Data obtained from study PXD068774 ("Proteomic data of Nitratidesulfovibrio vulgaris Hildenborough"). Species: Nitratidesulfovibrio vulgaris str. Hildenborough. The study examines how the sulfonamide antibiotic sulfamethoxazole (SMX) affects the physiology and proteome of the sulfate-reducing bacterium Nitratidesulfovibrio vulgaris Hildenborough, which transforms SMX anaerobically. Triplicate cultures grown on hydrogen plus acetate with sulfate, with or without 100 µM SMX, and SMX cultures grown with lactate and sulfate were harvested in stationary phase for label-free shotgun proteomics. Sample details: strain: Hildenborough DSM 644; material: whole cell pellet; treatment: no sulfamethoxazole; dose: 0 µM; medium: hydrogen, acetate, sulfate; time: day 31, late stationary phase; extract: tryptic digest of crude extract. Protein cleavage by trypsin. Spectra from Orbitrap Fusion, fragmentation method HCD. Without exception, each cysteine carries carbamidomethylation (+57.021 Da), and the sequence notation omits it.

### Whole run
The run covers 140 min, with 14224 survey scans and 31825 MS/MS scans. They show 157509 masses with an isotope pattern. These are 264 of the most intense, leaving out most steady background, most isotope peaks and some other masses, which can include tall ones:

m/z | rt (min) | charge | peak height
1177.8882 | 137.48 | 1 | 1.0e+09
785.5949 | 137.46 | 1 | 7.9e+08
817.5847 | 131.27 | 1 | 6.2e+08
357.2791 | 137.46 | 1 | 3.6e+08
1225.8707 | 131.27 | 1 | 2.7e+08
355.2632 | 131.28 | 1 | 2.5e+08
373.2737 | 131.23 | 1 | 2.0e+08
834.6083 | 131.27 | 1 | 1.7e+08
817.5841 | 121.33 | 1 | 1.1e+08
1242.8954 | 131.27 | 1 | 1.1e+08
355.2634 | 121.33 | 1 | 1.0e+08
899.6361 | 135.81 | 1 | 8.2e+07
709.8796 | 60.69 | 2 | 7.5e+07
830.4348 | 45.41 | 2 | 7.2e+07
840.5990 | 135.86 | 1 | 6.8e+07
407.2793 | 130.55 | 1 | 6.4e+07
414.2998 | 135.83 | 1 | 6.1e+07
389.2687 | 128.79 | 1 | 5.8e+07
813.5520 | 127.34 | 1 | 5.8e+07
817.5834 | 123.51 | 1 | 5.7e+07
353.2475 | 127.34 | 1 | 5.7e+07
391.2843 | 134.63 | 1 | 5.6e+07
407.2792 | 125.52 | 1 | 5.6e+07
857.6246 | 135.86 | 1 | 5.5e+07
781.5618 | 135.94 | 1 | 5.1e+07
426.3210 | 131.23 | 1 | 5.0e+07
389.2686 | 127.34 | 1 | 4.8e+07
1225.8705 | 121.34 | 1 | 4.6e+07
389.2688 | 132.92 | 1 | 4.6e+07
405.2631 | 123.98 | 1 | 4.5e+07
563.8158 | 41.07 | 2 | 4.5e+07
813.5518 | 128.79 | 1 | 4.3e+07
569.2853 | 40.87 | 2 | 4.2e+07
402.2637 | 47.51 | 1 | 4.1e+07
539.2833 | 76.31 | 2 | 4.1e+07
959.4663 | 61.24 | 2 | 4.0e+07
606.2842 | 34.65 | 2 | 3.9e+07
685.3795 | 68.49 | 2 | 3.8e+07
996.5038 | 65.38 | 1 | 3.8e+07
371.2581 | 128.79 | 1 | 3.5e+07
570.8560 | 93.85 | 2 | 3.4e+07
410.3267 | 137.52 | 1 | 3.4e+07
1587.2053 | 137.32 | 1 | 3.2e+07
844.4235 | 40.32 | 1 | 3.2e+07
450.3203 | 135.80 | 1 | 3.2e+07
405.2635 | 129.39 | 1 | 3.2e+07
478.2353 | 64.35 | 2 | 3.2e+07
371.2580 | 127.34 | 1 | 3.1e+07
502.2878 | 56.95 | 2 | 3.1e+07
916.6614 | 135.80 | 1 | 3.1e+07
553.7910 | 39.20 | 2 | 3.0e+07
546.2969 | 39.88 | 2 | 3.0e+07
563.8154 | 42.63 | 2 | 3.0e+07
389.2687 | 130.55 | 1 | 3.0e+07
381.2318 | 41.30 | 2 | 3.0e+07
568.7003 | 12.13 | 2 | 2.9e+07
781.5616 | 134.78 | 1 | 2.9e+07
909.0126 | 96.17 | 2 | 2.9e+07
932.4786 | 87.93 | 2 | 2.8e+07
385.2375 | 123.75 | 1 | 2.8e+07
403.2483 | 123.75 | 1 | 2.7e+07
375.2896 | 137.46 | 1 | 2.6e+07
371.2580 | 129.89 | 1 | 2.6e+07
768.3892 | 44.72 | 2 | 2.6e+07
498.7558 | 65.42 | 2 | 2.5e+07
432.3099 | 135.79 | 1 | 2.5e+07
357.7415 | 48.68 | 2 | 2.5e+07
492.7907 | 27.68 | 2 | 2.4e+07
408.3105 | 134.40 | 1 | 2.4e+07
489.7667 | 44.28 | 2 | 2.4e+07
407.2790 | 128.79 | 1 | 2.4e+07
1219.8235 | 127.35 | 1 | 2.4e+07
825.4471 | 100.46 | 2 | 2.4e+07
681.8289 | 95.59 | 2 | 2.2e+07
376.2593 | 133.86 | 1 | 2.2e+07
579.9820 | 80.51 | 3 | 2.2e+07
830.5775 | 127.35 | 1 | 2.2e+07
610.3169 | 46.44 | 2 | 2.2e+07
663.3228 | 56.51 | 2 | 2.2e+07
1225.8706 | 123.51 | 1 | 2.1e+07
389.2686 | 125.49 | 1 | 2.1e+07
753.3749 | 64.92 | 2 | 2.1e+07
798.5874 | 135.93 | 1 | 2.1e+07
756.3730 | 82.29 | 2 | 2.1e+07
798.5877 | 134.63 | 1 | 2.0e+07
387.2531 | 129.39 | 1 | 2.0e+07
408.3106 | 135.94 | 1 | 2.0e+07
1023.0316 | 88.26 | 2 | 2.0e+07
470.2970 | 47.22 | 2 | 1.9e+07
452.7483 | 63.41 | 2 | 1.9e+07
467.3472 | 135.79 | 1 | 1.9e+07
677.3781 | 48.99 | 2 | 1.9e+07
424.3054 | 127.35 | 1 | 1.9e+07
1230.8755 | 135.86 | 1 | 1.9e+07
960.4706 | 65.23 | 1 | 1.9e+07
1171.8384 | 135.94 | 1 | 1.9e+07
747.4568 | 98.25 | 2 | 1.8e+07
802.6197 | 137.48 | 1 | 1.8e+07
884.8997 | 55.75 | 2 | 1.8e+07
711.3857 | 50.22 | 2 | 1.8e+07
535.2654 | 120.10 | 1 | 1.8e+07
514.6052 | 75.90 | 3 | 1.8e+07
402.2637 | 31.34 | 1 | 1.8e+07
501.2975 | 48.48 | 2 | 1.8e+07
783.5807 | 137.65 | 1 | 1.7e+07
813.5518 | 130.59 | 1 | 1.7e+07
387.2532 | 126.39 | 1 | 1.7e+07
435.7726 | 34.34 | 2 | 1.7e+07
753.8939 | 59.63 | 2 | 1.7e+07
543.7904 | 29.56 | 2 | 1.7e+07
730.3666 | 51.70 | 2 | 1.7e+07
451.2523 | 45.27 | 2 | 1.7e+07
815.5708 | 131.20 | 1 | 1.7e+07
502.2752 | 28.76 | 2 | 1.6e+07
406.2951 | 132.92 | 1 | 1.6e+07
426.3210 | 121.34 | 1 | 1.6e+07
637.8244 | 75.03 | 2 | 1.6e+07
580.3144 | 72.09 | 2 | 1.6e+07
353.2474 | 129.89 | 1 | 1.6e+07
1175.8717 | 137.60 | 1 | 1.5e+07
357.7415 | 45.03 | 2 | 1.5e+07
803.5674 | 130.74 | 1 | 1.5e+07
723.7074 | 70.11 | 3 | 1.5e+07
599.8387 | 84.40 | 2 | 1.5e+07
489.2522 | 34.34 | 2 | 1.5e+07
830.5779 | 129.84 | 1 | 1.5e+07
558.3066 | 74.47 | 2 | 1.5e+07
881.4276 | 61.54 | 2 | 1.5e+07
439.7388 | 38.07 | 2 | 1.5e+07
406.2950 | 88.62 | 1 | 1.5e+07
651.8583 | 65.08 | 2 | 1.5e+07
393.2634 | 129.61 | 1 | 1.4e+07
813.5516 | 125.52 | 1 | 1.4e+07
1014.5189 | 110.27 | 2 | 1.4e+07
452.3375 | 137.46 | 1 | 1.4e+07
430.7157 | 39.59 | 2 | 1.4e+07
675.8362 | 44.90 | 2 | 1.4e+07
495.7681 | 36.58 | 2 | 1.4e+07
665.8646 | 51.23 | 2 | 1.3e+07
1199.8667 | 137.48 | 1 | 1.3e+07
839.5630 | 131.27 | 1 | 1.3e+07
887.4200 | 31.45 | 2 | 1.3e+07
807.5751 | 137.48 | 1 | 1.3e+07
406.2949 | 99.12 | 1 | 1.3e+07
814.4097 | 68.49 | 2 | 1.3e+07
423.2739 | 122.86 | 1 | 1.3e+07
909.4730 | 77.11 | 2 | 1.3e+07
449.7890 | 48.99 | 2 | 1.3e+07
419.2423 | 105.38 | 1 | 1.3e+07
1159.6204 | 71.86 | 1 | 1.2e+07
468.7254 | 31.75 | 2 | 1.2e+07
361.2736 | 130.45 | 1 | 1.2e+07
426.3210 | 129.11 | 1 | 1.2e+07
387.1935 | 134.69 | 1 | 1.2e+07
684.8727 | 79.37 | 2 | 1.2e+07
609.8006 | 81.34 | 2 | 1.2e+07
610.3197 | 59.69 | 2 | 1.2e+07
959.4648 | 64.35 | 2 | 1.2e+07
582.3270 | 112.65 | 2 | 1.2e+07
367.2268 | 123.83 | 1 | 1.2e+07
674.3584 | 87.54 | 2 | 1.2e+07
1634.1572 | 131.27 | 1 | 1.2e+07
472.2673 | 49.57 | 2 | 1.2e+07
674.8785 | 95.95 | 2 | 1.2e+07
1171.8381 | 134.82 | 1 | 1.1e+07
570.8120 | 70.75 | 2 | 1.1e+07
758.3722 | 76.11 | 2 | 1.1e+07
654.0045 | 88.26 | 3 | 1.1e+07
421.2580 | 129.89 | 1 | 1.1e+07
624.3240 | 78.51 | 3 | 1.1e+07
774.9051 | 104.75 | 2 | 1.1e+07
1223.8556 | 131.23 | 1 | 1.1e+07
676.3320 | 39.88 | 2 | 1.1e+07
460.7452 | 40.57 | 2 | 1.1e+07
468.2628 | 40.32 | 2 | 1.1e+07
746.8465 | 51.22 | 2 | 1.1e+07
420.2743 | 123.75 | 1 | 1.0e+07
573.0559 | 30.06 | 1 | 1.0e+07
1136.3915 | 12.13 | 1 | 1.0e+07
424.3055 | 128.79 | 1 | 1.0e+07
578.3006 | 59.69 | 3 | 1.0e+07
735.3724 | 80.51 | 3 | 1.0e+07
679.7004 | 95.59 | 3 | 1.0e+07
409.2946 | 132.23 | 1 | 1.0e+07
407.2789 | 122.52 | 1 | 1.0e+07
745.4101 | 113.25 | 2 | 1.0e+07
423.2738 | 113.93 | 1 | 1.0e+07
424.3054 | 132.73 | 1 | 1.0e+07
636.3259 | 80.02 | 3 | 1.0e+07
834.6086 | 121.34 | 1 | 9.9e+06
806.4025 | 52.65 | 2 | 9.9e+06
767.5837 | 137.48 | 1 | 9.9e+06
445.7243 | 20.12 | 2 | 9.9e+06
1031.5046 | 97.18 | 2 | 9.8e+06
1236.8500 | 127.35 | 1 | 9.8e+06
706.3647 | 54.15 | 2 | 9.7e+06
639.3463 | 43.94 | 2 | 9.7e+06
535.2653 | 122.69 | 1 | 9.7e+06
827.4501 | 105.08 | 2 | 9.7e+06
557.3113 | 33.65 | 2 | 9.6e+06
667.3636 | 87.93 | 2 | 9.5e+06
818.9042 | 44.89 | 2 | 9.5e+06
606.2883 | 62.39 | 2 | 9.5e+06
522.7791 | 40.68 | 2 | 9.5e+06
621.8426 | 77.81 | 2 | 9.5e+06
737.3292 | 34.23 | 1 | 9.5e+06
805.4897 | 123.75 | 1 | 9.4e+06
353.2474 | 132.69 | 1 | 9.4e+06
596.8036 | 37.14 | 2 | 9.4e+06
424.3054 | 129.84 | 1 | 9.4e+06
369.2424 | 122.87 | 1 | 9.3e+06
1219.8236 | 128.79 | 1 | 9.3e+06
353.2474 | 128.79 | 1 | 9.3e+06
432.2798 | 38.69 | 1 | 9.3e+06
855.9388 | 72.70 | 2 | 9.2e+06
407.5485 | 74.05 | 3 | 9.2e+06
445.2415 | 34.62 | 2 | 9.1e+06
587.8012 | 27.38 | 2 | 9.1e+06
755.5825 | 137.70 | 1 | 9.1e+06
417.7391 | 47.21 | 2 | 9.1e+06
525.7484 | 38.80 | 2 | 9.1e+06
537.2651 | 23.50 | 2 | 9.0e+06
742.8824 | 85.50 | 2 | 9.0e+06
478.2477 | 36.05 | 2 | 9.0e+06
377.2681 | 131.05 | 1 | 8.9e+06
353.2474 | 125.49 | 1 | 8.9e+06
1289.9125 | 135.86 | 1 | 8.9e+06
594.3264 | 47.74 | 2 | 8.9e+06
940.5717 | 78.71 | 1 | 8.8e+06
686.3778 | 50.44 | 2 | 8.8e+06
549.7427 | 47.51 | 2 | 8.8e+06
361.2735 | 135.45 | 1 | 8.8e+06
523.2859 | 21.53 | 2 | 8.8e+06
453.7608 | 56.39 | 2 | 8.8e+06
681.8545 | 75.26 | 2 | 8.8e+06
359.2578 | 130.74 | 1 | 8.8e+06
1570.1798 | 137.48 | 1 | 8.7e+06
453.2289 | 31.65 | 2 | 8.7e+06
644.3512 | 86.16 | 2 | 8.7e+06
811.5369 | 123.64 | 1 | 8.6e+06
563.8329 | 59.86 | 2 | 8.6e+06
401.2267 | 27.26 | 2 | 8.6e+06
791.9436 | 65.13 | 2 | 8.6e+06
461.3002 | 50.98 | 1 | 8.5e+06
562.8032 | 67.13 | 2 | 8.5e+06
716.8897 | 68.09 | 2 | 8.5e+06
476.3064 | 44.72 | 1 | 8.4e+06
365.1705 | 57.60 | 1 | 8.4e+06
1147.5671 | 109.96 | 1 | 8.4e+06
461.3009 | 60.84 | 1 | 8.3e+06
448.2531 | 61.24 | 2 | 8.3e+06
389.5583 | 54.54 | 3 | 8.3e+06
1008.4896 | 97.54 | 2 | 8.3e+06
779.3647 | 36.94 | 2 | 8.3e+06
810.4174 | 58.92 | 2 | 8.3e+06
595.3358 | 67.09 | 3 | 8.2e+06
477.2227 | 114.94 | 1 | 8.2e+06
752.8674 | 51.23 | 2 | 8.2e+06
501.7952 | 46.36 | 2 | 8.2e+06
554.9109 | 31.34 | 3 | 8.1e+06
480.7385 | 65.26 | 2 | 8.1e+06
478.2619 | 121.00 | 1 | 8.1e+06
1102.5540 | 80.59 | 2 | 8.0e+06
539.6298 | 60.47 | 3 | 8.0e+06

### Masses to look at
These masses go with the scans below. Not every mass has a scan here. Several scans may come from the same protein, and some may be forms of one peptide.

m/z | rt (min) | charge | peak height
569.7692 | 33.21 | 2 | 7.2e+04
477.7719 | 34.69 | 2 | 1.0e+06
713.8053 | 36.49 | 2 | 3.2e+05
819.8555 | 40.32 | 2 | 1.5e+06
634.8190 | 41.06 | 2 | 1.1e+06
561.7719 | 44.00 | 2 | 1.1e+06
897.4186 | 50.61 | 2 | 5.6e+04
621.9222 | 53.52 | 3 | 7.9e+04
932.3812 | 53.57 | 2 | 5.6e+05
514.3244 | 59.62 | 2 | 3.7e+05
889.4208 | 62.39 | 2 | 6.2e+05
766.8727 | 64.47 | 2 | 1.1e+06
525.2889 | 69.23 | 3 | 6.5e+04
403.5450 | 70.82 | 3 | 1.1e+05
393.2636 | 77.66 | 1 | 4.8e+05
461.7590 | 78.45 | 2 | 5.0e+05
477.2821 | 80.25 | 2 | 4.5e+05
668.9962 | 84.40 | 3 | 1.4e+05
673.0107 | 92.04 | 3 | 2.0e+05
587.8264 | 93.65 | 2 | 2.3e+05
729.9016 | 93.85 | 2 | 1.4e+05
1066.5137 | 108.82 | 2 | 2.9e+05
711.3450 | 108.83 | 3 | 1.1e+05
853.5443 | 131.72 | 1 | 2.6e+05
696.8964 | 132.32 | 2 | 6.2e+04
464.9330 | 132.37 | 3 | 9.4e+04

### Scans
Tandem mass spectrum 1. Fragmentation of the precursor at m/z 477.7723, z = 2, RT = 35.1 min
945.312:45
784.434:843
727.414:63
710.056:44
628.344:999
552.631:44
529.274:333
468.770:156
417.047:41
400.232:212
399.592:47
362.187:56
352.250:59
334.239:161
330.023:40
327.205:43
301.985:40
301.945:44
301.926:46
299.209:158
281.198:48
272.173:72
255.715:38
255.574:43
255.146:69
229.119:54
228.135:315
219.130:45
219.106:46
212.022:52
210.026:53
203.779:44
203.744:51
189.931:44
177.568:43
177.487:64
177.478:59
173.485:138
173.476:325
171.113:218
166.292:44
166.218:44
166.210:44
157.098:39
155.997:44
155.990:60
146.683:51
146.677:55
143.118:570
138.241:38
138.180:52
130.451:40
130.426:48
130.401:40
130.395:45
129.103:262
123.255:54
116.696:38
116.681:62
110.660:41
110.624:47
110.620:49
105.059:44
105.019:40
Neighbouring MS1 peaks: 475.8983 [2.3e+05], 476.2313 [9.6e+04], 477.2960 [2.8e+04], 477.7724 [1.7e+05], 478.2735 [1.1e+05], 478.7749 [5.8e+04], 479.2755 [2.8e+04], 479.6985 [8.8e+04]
Proposed peptides:
1. GLGVVEQPR | very high
From: Iron-sulfur cluster-binding protein (DVU_3033, Q726S3)
Peak identities: y5+ at 628.344, y7+ at 784.434, a2+ at 143.118, y4+ at 529.274, b3+ at 228.135, internal GV-CO at 129.103, b2+ at 171.113, y3+ at 400.232, a4+ at 299.209, prec-H2O++ at 468.770, y2+ at 272.173, y2-NH3+ at 255.146, y6+ at 727.414, internal VE at 229.119, b4+ at 327.205, internal GV at 157.098

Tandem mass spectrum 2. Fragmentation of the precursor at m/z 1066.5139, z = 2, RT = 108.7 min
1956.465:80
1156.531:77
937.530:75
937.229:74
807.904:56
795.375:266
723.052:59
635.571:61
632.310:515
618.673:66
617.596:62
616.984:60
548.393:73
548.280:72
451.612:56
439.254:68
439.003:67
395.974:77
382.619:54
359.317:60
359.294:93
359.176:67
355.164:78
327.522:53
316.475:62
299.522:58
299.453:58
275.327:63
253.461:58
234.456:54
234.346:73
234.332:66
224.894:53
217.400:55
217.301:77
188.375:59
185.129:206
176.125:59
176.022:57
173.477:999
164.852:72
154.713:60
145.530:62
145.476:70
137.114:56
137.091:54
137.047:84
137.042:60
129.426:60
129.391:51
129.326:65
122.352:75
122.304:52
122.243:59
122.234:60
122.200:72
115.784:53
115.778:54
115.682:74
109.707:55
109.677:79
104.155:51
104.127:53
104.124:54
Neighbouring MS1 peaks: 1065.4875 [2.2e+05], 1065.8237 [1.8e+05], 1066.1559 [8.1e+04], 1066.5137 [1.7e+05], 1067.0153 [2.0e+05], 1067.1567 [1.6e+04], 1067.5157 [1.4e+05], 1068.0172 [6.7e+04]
Proposed peptides:
1. IALFSGCVQDFVYPEQMK | low
From: Iron-sulfur cluster-binding protein (DVU_3033, Q726S3), if the peptide is right
Peak identities: y5+ at 632.310, y6+ at 795.375, b2+ at 185.129, y9+ at 1156.531

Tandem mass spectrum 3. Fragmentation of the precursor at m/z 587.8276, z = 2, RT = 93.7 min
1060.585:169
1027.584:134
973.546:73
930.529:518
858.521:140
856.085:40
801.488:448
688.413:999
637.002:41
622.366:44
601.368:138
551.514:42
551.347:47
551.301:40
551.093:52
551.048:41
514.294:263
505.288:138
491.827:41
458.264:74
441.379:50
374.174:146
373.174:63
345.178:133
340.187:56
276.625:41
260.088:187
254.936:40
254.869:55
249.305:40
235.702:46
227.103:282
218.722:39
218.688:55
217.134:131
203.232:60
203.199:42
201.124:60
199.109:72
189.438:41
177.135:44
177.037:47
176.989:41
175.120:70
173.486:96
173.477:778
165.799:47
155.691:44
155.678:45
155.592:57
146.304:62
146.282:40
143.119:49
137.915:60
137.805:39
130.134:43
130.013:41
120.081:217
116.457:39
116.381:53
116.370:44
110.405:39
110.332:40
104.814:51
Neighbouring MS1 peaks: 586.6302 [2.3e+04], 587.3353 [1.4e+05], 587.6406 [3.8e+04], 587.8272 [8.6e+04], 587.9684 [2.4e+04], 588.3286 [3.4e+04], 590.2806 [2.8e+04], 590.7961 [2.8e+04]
Proposed peptides:
1. FPELSAELLR | very high
From: Iron-sulfur cluster-binding protein (DVU_3033, Q726S3)
Peak identities: y8+ at 930.529, y7+ at 801.488, internal PE at 227.103, y9++ at 514.294, imm F at 120.081, b3+ at 374.174, y9-H2O++ at 505.288, y5+ at 601.368, y9+ at 1027.584, a2+ at 217.134, internal PE-CO at 199.109, y1+ at 175.120, internal PEL at 340.187
Another precursor seems to contribute: ISDGLPVGLFR, charge 2, m/z 587.34; its peaks: b2+ at 201.124, b4+ at 373.174, y6+ at 688.413, y8+ at 858.521, y9+ at 973.546, y10+ at 1060.585

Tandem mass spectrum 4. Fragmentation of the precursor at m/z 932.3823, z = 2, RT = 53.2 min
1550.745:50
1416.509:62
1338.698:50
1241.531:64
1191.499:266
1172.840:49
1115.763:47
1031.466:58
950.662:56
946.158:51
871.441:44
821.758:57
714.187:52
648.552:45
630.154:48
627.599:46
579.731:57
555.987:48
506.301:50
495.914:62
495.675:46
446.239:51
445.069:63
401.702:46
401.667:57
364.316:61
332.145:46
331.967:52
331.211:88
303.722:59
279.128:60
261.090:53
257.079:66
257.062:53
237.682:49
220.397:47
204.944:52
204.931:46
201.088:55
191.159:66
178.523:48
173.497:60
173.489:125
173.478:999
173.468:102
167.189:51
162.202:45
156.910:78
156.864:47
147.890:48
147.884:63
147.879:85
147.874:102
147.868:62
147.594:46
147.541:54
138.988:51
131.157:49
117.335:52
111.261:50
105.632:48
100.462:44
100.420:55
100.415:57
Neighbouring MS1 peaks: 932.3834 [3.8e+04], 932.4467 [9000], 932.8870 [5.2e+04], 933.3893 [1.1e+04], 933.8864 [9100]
Proposed peptides:
1. AEEEDVCCGFGGTFSAK | high
From: Iron-sulfur cluster-binding protein (DVU_3033, Q726S3)
Peak identities: y11+ at 1191.499, y10+ at 1031.466, b2+ at 201.088, y9+ at 871.441

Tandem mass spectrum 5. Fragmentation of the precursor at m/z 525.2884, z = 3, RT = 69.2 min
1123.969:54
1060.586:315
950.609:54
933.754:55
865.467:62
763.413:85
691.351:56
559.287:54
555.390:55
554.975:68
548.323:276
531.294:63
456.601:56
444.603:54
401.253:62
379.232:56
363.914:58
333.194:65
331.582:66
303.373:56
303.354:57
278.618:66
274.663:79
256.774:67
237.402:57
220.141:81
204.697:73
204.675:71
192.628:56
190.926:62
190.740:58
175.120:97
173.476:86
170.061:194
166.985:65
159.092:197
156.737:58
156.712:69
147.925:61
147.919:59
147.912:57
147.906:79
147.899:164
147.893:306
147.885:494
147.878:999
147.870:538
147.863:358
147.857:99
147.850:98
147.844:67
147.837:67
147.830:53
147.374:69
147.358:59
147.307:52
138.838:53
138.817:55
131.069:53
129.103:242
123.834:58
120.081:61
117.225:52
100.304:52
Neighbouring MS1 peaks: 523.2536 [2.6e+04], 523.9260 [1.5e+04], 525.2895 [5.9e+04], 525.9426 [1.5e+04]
Proposed peptides:
1. WAQKPVTGGTPYIR | high
From: Iron-sulfur cluster-binding protein (DVU_3033, Q726S3)
Peak identities: y10+ at 1060.586, y4+ at 548.323, imm W at 159.092, y1+ at 175.120, y7+ at 763.413, y4++ at 274.663, y4-NH3+ at 531.294

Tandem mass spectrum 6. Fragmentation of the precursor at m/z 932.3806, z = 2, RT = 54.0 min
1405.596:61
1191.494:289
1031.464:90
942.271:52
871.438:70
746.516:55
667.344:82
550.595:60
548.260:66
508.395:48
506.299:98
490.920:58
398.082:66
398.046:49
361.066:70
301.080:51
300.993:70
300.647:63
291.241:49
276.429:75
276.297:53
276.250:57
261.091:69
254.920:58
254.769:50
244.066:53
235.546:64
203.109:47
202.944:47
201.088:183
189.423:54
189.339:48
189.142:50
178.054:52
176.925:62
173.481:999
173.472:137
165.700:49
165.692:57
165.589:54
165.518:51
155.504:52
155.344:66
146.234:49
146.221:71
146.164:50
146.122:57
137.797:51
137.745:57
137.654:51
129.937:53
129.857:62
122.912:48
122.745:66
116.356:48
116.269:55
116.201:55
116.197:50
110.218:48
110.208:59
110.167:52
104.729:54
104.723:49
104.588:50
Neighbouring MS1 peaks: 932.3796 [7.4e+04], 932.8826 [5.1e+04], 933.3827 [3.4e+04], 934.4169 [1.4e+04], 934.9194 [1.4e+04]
Same precursor as scan 4. The peaks in common include scan 4's b2+, y9+, y10+ and y11+.
Proposed peptides:
1. AEEEDVCCGFGGTFSAK | high
From: Iron-sulfur cluster-binding protein (DVU_3033, Q726S3)
Peak identities: y11+ at 1191.494, b2+ at 201.088, y10+ at 1031.464, y7+ at 667.344, y9+ at 871.438, y13+ at 1405.596

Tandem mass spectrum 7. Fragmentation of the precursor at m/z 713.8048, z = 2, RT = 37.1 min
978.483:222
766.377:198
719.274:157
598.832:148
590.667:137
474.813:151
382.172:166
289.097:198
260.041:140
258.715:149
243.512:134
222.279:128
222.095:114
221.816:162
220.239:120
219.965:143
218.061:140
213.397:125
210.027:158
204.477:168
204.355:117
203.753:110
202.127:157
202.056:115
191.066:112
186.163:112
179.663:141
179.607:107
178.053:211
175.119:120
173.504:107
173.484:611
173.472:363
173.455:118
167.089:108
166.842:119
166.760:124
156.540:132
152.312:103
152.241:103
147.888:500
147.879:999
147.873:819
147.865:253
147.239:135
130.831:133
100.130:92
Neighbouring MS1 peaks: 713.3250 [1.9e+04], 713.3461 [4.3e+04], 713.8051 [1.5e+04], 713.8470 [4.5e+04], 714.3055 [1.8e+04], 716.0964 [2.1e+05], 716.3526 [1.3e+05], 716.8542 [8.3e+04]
Proposed peptides:
1. CGACANVCPVYR | high
From: Iron-sulfur cluster-binding protein (DVU_3033, Q726S3)
Peak identities: y8+ at 978.483, b3+ at 289.097, b2+ at 218.061, y1+ at 175.119

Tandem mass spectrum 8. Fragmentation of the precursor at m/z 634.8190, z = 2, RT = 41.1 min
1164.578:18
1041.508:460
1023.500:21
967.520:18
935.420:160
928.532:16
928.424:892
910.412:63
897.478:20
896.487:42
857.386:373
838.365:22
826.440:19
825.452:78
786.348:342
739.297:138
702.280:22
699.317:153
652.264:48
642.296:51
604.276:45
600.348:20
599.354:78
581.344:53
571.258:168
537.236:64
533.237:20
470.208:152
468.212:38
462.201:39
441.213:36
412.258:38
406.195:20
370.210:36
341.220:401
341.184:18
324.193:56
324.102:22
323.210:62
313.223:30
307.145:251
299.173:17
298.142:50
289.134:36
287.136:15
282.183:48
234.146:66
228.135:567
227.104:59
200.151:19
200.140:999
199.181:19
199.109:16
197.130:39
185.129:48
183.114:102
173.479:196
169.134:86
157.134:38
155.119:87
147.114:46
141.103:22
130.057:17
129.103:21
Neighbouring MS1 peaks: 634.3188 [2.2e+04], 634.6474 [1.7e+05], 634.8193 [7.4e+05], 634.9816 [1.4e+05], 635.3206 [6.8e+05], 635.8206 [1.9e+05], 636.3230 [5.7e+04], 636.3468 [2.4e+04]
Proposed peptides:
1. NLIAASGATYCK | very high
From: Iron-sulfur cluster-binding protein (DVU_3033, Q726S3)
Peak identities: a2+ at 200.140, y9+ at 928.424, b2+ at 228.135, y10+ at 1041.508, b3+ at 341.220, y8+ at 857.386, y7+ at 786.348, y2+ at 307.145, y4+ at 571.258, y6+ at 699.317, y3+ at 470.208, y9-H2O+ at 910.412, b3-H2O+ at 323.210, b3-NH3+ at 324.193, y5+ at 642.296, internal IA at 185.129, y1+ at 147.114, internal IA-CO at 157.134, b4+ at 412.258, y2-H2O+ at 289.134, a3+ at 313.223, internal YC at 324.102, y1-H2O+ at 129.103, y10-H2O+ at 1023.500, internal AASG at 287.136
Another precursor seems to contribute: KQVAATPEAAPVSDMGDSK, charge 3, m/z 634.65; its peaks: y2+ at 234.146, y4+ at 406.195, y5+ at 537.236, b6+ at 599.354, y6+ at 652.264, y7+ at 739.297, b8+ at 825.452, y8+ at 838.365, b9+ at 896.487, y9+ at 935.420, b10+ at 967.520

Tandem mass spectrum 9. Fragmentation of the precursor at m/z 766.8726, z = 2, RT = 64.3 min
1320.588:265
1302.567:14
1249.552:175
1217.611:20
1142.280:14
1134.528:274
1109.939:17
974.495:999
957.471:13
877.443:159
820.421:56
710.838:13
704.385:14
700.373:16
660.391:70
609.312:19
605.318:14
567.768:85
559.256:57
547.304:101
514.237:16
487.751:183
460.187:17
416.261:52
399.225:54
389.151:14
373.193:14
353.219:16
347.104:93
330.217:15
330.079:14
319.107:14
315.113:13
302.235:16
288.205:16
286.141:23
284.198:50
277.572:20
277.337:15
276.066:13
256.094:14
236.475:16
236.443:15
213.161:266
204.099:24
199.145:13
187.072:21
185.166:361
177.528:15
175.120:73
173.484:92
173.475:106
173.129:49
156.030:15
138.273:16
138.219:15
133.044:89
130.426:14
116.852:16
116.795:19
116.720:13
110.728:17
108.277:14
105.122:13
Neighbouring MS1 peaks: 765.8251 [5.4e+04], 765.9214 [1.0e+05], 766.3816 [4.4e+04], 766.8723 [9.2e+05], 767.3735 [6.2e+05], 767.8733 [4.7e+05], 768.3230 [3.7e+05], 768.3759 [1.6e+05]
Proposed peptides:
1. LVADCPGCIMQLR | very high
From: Iron-sulfur cluster-binding protein (DVU_3033, Q726S3)
Peak identities: y8+ at 974.495, a2+ at 185.166, y9+ at 1134.528, b2+ at 213.161, y11+ at 1320.588, y8++ at 487.751, y10+ at 1249.552, y7+ at 877.443, y4+ at 547.304, internal ADC at 347.104, imm C(cam) at 133.044, y9++ at 567.768, y1+ at 175.120, y5+ at 660.391, b5+ at 559.256, y6+ at 820.421, b4+ at 399.225, y3+ at 416.261, b3+ at 284.198, internal VAD at 286.141, internal AD at 187.072, y2+ at 288.205, internal IMQ at 373.193, internal DC at 276.066, y8-NH3+ at 957.471, internal CPG at 315.113

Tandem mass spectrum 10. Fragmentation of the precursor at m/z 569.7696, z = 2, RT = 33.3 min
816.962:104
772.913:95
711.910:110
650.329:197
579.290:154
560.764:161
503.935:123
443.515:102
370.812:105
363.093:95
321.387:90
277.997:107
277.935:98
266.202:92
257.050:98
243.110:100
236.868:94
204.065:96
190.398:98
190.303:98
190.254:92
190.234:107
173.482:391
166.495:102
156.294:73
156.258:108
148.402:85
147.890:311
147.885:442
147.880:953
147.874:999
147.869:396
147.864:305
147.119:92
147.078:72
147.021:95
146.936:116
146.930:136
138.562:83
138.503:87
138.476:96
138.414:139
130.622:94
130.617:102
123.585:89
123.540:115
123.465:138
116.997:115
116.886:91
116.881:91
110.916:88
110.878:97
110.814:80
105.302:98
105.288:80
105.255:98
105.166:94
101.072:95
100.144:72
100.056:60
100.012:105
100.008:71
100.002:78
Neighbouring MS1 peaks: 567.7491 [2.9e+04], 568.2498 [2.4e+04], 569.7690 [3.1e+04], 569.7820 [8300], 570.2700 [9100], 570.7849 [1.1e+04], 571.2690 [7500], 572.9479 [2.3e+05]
Proposed peptides:
1. QNVM(ox)AFDAAR | high
From: Iron-sulfur cluster-binding protein (DVU_3033, Q726S3)
Peak identities: y6+ at 650.329, prec-H2O++ at 560.764, y5+ at 579.290, b2+ at 243.110, a1+ at 101.072

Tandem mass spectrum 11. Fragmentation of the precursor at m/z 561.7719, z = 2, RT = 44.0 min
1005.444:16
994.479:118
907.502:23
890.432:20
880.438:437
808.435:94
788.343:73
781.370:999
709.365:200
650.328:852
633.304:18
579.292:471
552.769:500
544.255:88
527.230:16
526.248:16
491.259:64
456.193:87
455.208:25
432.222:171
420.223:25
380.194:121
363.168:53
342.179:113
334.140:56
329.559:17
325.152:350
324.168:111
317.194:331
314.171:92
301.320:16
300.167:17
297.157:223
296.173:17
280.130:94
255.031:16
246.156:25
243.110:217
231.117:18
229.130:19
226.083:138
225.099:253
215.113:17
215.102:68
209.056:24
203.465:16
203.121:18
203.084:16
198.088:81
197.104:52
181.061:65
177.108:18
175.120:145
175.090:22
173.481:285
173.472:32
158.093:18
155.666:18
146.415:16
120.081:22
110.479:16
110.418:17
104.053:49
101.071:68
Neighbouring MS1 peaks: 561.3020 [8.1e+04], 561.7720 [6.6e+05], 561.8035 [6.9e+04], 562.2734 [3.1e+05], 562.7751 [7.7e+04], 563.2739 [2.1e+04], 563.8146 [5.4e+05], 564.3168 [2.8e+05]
Compared with scan 10, this peptide measures about 16.00 Da lighter. Recurring here: scan 10's b2+, y5+ and y6+.
Proposed peptides:
1. QNVMAFDAAR | very high
From: Iron-sulfur cluster-binding protein (DVU_3033, Q726S3)
Peak identities: y7+ at 781.370, y6+ at 650.328, prec-H2O++ at 552.769, y5+ at 579.292, y8+ at 880.438, b3-NH3+ at 325.152, y3+ at 317.194, b2-H2O+ at 225.099, b2+ at 243.110, y4+ at 432.222, y1+ at 175.120, b2-NH3+ at 226.083, y9+ at 994.479, b3+ at 342.179, b3-H2O+ at 324.168, b5+ at 544.255, b4-NH3+ at 456.193, b7-H2O+ at 788.343, a1+ at 101.071, internal AFD at 334.140, imm M at 104.053, b4-H2O+ at 455.208, y2+ at 246.156, imm F at 120.081, internal MA-CO at 175.090, y2-NH3+ at 229.130, internal VM-CO at 203.121, y1-NH3+ at 158.093, y6-NH3+ at 633.304, internal VM at 231.117, y3-NH3+ at 300.167, a2+ at 215.113, internal MA at 203.084, b5-NH3+ at 527.230, b5-H2O+ at 526.248
Another precursor seems to contribute: VDVVFAAASSR, charge 2, m/z 561.30; its peaks: b2+ at 215.102, b3+ at 314.171, y4+ at 420.223, y5+ at 491.259, y7+ at 709.365, y8+ at 808.435, y9+ at 907.502

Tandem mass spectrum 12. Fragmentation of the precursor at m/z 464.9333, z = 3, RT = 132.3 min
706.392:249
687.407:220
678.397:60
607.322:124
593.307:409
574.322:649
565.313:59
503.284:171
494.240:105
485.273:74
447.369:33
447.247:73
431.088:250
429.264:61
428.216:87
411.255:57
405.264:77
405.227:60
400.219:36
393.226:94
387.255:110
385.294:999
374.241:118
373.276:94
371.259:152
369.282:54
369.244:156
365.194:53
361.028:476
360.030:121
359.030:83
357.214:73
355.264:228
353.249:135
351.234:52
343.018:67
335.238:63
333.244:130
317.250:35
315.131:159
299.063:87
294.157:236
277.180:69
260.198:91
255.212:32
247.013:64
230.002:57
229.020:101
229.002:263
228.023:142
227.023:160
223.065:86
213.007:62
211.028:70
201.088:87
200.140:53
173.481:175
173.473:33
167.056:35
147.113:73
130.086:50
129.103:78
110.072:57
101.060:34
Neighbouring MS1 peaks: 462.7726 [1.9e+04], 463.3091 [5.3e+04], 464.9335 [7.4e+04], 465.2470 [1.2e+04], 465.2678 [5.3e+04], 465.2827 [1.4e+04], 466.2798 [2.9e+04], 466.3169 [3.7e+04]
Proposed peptides:
1. VGHVAELLAENLK | very high
From: Iron-sulfur cluster-binding protein (DVU_3033, Q726S3)
Peak identities: y5+ at 574.322, b6+ at 593.307, b7+ at 706.392, b3+ at 294.157, y6+ at 687.407, y4+ at 503.284, internal AEN at 315.131, y3+ at 374.241, b4+ at 393.226, y2+ at 260.198, internal LAEN at 428.216, a2+ at 129.103, y4-H2O+ at 485.273, y1+ at 147.113, y3-NH3+ at 357.214, a7+ at 678.397, a6+ at 565.313, imm H at 110.072, internal GHVA at 365.194, y1-NH3+ at 130.086

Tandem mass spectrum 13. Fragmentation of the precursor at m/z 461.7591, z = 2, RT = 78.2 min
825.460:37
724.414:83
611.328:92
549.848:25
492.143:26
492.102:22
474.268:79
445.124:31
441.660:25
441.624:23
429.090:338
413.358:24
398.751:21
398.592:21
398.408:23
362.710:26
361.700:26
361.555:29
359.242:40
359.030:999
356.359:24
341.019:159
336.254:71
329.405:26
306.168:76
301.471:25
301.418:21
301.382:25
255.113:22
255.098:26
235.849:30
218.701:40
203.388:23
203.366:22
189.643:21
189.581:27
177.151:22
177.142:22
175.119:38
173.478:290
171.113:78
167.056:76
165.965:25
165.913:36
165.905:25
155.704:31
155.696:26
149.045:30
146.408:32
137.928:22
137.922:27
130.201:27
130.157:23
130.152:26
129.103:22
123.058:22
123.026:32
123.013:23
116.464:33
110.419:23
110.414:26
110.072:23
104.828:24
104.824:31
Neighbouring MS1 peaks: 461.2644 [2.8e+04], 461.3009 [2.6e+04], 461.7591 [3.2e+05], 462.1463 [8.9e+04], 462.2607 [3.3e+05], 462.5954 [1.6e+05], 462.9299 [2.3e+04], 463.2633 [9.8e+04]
Proposed peptides:
1. PTLHDALR | very high
From: Iron-sulfur cluster-binding protein (DVU_3033, Q726S3)
Peak identities: y5+ at 611.328, y6+ at 724.414, y4+ at 474.268, a2+ at 171.113, y5++ at 306.168, y3+ at 359.242, y1+ at 175.119, y7+ at 825.460, y6++ at 362.710, imm H at 110.072

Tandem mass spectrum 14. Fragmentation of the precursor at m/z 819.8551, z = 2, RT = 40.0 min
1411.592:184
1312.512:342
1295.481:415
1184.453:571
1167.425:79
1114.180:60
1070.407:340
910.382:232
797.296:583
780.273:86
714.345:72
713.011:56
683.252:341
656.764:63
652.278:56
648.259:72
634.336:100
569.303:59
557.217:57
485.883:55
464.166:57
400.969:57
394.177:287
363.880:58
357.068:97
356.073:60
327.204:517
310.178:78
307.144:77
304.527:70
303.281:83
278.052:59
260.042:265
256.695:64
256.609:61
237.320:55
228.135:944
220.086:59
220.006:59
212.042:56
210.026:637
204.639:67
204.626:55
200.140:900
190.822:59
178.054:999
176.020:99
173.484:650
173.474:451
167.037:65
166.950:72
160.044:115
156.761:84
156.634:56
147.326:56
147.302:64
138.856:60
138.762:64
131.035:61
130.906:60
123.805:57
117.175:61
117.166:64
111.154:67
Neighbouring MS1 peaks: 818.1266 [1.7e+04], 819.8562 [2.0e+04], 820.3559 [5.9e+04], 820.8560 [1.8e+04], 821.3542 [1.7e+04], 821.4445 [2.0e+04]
Proposed peptides:
1. NLVQNCINCESCK | very high
From: Iron-sulfur cluster-binding protein (DVU_3033, Q726S3)
Peak identities: b2+ at 228.135, a2+ at 200.140, y6+ at 797.296, y9+ at 1184.453, b3+ at 327.204, y10-NH3+ at 1295.481, y10+ at 1312.512, y5+ at 683.252, y8+ at 1070.407, y3+ at 394.177, y7+ at 910.382, y11+ at 1411.592, y6-NH3+ at 780.273, y9-NH3+ at 1167.425, b3-NH3+ at 310.178, y2+ at 307.144, y10++ at 656.764, b5+ at 569.303

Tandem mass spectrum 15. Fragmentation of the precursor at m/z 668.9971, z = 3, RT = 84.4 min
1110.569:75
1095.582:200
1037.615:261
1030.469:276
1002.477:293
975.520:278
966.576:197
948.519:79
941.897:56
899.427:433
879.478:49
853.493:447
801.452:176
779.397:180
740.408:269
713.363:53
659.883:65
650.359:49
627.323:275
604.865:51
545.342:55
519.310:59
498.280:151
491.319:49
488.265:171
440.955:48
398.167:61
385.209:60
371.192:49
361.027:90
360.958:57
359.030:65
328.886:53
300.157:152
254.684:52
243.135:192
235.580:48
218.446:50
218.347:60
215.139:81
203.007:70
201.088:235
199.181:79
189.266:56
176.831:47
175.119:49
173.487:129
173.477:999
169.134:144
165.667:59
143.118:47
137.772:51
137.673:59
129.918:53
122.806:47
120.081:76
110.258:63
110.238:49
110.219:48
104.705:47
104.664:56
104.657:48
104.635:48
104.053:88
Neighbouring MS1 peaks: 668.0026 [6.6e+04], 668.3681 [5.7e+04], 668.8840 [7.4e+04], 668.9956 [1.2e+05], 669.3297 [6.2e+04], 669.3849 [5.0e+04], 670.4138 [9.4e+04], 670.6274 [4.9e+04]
Proposed peptides:
1. ARLNEEEGMPVETTLMGK | high
From: Iron-sulfur cluster-binding protein (DVU_3033, Q726S3)
Peak identities: b8+ at 899.427, a9+ at 1002.477, y9+ at 975.520, b9+ at 1030.469, y7+ at 779.397, y9++ at 488.265, imm M at 104.053, b6+ at 713.363, y6+ at 650.359
Another precursor seems to contribute: EAVALLLEHSVR, charge 2, m/z 668.88; its peaks: y1+ at 175.119, b2+ at 201.088, b3+ at 300.157, b4+ at 371.192, y4+ at 498.280, y5+ at 627.323, y6+ at 740.408, y7+ at 853.493, y8+ at 966.576, y9+ at 1037.615

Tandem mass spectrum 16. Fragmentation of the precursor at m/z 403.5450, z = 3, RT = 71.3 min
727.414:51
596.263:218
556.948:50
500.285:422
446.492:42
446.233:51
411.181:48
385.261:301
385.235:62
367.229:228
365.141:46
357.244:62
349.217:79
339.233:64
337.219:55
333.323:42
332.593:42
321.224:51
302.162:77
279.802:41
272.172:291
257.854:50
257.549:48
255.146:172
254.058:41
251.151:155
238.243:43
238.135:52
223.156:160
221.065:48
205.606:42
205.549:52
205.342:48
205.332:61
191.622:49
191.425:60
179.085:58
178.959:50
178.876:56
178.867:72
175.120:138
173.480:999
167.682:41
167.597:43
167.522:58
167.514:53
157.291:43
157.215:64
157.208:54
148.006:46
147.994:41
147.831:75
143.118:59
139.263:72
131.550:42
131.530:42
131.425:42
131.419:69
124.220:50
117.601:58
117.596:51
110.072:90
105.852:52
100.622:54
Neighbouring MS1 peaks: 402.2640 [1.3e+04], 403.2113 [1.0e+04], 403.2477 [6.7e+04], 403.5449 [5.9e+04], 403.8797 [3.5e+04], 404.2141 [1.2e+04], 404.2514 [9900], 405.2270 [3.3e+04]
Proposed peptides:
1. HICAGGIDLPR | very high
From: Iron-sulfur cluster-binding protein (DVU_3033, Q726S3)
Peak identities: y4+ at 500.285, y3+ at 385.261, y2+ at 272.172, b6+ at 596.263, y2-NH3+ at 255.146, a2+ at 223.156, b2+ at 251.151, y1+ at 175.120, imm H at 110.072, y7+ at 727.414, b3+ at 411.181

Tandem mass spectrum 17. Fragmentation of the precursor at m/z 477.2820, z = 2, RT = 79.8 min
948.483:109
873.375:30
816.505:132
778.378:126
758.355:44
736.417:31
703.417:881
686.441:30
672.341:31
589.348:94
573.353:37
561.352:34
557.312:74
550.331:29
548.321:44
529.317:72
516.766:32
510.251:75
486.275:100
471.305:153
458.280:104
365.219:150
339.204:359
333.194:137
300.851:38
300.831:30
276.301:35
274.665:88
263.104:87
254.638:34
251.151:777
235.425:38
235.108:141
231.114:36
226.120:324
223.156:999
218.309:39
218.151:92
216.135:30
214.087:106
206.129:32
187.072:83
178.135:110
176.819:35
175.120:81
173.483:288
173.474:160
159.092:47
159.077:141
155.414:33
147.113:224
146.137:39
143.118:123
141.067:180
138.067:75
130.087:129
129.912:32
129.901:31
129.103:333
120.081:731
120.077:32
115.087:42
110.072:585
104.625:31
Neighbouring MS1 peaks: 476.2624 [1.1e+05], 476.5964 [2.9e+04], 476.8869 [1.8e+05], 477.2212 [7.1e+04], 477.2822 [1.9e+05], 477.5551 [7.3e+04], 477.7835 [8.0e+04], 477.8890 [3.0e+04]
Proposed peptides:
1. HLPQIFAK | very high
From: Iron-sulfur cluster-binding protein (DVU_3033, Q726S3)
Peak identities: a2+ at 223.156, y6+ at 703.417, b2+ at 251.151, imm F at 120.081, imm H at 110.072, internal LPQ at 339.204, y1-H2O+ at 129.103, internal PQ at 226.120, y1+ at 147.113, y3+ at 365.219, y7+ at 816.505, y1-NH3+ at 130.087, internal PQIF at 486.275, b5+ at 589.348, y2+ at 218.151, internal PQIFA at 557.312, a5+ at 561.352, b6+ at 736.417

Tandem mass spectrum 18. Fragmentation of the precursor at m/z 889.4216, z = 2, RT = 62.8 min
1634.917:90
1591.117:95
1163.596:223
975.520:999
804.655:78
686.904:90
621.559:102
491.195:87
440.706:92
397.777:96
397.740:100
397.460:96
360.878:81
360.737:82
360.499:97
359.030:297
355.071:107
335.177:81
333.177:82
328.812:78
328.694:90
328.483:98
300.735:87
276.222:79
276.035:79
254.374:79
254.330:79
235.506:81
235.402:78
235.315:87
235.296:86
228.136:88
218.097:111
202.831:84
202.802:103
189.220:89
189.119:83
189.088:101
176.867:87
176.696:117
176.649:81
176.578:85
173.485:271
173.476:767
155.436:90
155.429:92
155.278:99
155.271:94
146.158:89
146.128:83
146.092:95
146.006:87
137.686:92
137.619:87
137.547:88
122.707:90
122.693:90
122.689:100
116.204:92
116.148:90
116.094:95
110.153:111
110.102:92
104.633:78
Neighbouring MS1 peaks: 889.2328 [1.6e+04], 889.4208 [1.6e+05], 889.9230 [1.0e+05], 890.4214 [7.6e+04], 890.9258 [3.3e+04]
Proposed peptides:
1. LNEEEGMPVETTLMGK | high
From: Iron-sulfur cluster-binding protein (DVU_3033, Q726S3)
Peak identities: y9+ at 975.520, y11+ at 1163.596, b2+ at 228.136, y3+ at 335.177

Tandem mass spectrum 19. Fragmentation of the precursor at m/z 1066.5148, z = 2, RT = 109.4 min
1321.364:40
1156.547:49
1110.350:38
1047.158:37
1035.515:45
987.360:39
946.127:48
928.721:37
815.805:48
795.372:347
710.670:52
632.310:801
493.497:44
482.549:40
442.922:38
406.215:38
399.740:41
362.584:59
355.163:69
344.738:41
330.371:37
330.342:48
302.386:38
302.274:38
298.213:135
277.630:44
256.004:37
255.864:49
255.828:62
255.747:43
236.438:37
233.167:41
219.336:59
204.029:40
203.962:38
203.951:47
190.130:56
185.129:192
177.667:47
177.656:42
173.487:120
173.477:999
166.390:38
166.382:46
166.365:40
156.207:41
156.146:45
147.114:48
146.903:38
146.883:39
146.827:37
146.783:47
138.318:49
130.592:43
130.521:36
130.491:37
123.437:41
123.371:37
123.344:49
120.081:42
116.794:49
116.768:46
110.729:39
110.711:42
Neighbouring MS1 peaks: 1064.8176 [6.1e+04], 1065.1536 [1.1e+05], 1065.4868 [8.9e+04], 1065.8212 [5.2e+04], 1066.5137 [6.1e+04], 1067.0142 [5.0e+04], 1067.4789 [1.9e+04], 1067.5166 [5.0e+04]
Proposed peptides:
1. IALFSGCVQDFVYPEQMK | high
From: Iron-sulfur cluster-binding protein (DVU_3033, Q726S3)
Peak identities: y5+ at 632.310, y6+ at 795.372, b2+ at 185.129, b3+ at 298.213, internal PEQ at 355.163, y9+ at 1156.547, y1+ at 147.114, imm F at 120.081, y3+ at 406.215

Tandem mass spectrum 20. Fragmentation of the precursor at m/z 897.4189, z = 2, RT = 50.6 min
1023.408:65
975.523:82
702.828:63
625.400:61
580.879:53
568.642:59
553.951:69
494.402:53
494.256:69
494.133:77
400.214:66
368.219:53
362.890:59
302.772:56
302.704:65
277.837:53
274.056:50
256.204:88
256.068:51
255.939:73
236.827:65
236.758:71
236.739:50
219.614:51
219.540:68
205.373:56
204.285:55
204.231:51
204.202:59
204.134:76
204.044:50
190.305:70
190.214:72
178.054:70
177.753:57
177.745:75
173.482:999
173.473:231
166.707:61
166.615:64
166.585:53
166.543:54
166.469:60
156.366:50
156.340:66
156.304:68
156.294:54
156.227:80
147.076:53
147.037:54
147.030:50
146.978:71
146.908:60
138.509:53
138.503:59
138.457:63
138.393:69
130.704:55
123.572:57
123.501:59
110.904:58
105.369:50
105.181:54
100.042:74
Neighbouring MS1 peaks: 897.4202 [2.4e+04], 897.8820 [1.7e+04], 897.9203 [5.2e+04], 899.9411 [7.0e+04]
Proposed peptides:
1. LNEEEGM(ox)PVETTLMGK | low
From: Iron-sulfur cluster-binding protein (DVU_3033, Q726S3), if the peptide is right
Peak identities: y9+ at 975.523, y2+ at 204.134

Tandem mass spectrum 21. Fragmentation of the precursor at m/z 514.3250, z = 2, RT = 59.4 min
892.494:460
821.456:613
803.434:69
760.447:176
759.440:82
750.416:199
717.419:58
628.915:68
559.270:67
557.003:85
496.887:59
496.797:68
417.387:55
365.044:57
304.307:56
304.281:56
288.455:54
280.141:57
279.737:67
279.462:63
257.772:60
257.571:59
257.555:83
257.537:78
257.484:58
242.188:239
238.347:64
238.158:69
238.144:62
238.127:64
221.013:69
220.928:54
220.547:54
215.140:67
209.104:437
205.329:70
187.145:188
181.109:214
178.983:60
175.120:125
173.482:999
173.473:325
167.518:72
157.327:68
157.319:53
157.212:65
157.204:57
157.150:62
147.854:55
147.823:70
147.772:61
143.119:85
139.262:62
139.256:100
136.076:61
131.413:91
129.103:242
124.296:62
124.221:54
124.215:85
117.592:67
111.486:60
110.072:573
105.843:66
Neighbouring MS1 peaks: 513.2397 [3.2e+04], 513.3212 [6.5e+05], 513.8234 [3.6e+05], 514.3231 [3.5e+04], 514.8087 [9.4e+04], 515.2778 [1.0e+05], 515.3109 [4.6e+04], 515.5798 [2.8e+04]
Proposed peptides:
1. KLFHTLLR | moderate
From: Iron-sulfur cluster-binding protein (DVU_3033, Q726S3), if the peptide is right
Peak identities: imm H at 110.072, b2+ at 242.188, y1+ at 175.120

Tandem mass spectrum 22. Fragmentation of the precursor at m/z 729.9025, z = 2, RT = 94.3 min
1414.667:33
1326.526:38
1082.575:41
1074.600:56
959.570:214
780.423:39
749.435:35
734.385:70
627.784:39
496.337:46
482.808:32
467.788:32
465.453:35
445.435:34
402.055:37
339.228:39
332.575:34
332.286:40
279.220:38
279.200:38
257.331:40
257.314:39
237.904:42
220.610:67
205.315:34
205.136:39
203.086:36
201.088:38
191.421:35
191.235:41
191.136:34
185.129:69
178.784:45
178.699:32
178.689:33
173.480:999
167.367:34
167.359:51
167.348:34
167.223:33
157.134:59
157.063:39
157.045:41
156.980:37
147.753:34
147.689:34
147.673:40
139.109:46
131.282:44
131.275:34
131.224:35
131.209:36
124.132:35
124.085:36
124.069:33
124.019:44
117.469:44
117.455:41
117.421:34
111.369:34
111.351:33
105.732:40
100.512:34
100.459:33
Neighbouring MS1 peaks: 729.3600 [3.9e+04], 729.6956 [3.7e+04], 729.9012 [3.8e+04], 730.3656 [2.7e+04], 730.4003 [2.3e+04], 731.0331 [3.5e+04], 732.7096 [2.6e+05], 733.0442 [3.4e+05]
Proposed peptides:
1. ALAEDPLFSQVLR | high
From: Iron-sulfur cluster-binding protein (DVU_3033, Q726S3)
Peak identities: y8+ at 959.570, b2+ at 185.129, a2+ at 157.134, y9+ at 1074.600, y6+ at 749.435

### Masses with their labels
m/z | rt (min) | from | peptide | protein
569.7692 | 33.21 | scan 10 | QNVM(ox)AFDAAR | Iron-sulfur cluster-binding protein (Q726S3)
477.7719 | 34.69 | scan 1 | GLGVVEQPR | Iron-sulfur cluster-binding protein (Q726S3)
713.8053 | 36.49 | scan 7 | CGACANVCPVYR | Iron-sulfur cluster-binding protein (Q726S3)
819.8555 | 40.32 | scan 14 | NLVQNCINCESCK | Iron-sulfur cluster-binding protein (Q726S3)
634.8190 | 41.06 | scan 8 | NLIAASGATYCK | Iron-sulfur cluster-binding protein (Q726S3)
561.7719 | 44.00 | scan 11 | QNVMAFDAAR | Iron-sulfur cluster-binding protein (Q726S3)
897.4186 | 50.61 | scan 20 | LNEEEGM(ox)PVETTLMGK (uncertain) | Iron-sulfur cluster-binding protein (Q726S3), if the peptide is right
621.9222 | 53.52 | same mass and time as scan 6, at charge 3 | AEEEDVCCGFGGTFSAK | Iron-sulfur cluster-binding protein (Q726S3)
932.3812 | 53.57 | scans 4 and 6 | AEEEDVCCGFGGTFSAK | Iron-sulfur cluster-binding protein (Q726S3)
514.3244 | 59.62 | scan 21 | KLFHTLLR (uncertain) | Iron-sulfur cluster-binding protein (Q726S3), if the peptide is right
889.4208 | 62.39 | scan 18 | LNEEEGMPVETTLMGK | Iron-sulfur cluster-binding protein (Q726S3)
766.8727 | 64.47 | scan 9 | LVADCPGCIMQLR | Iron-sulfur cluster-binding protein (Q726S3)
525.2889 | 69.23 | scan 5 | WAQKPVTGGTPYIR | Iron-sulfur cluster-binding protein (Q726S3)
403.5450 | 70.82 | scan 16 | HICAGGIDLPR | Iron-sulfur cluster-binding protein (Q726S3)
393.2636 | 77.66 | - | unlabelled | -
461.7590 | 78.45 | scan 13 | PTLHDALR | Iron-sulfur cluster-binding protein (Q726S3)
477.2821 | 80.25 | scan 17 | HLPQIFAK | Iron-sulfur cluster-binding protein (Q726S3)
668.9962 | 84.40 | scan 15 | ARLNEEEGMPVETTLMGK | Iron-sulfur cluster-binding protein (Q726S3)
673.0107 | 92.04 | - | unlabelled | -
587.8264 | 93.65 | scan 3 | FPELSAELLR | Iron-sulfur cluster-binding protein (Q726S3)
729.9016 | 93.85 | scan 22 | ALAEDPLFSQVLR | Iron-sulfur cluster-binding protein (Q726S3)
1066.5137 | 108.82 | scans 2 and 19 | IALFSGCVQDFVYPEQMK | Iron-sulfur cluster-binding protein (Q726S3)
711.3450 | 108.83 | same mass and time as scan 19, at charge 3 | IALFSGCVQDFVYPEQMK | Iron-sulfur cluster-binding protein (Q726S3)
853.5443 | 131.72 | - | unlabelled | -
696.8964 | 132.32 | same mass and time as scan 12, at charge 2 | VGHVAELLAENLK | Iron-sulfur cluster-binding protein (Q726S3)
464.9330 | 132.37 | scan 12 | VGHVAELLAENLK | Iron-sulfur cluster-binding protein (Q726S3)

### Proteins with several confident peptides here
- Scans 1, 3, 4, 5, 6, 7, 8, 9, 10, 11, 12, 13, 14, 15, 16, 17, 18, 19 and 22: 17 peptides of Iron-sulfur cluster-binding protein (DVU_3033, Q726S3). These scans cover residues 245-252, 300-312, 316-327, 358-381, 388-405, 422-443, 476-493, 534-543, 620-667, 681-693 and 705-717 of its 717 residues. Scans 2, 20 and 21 may belong here too.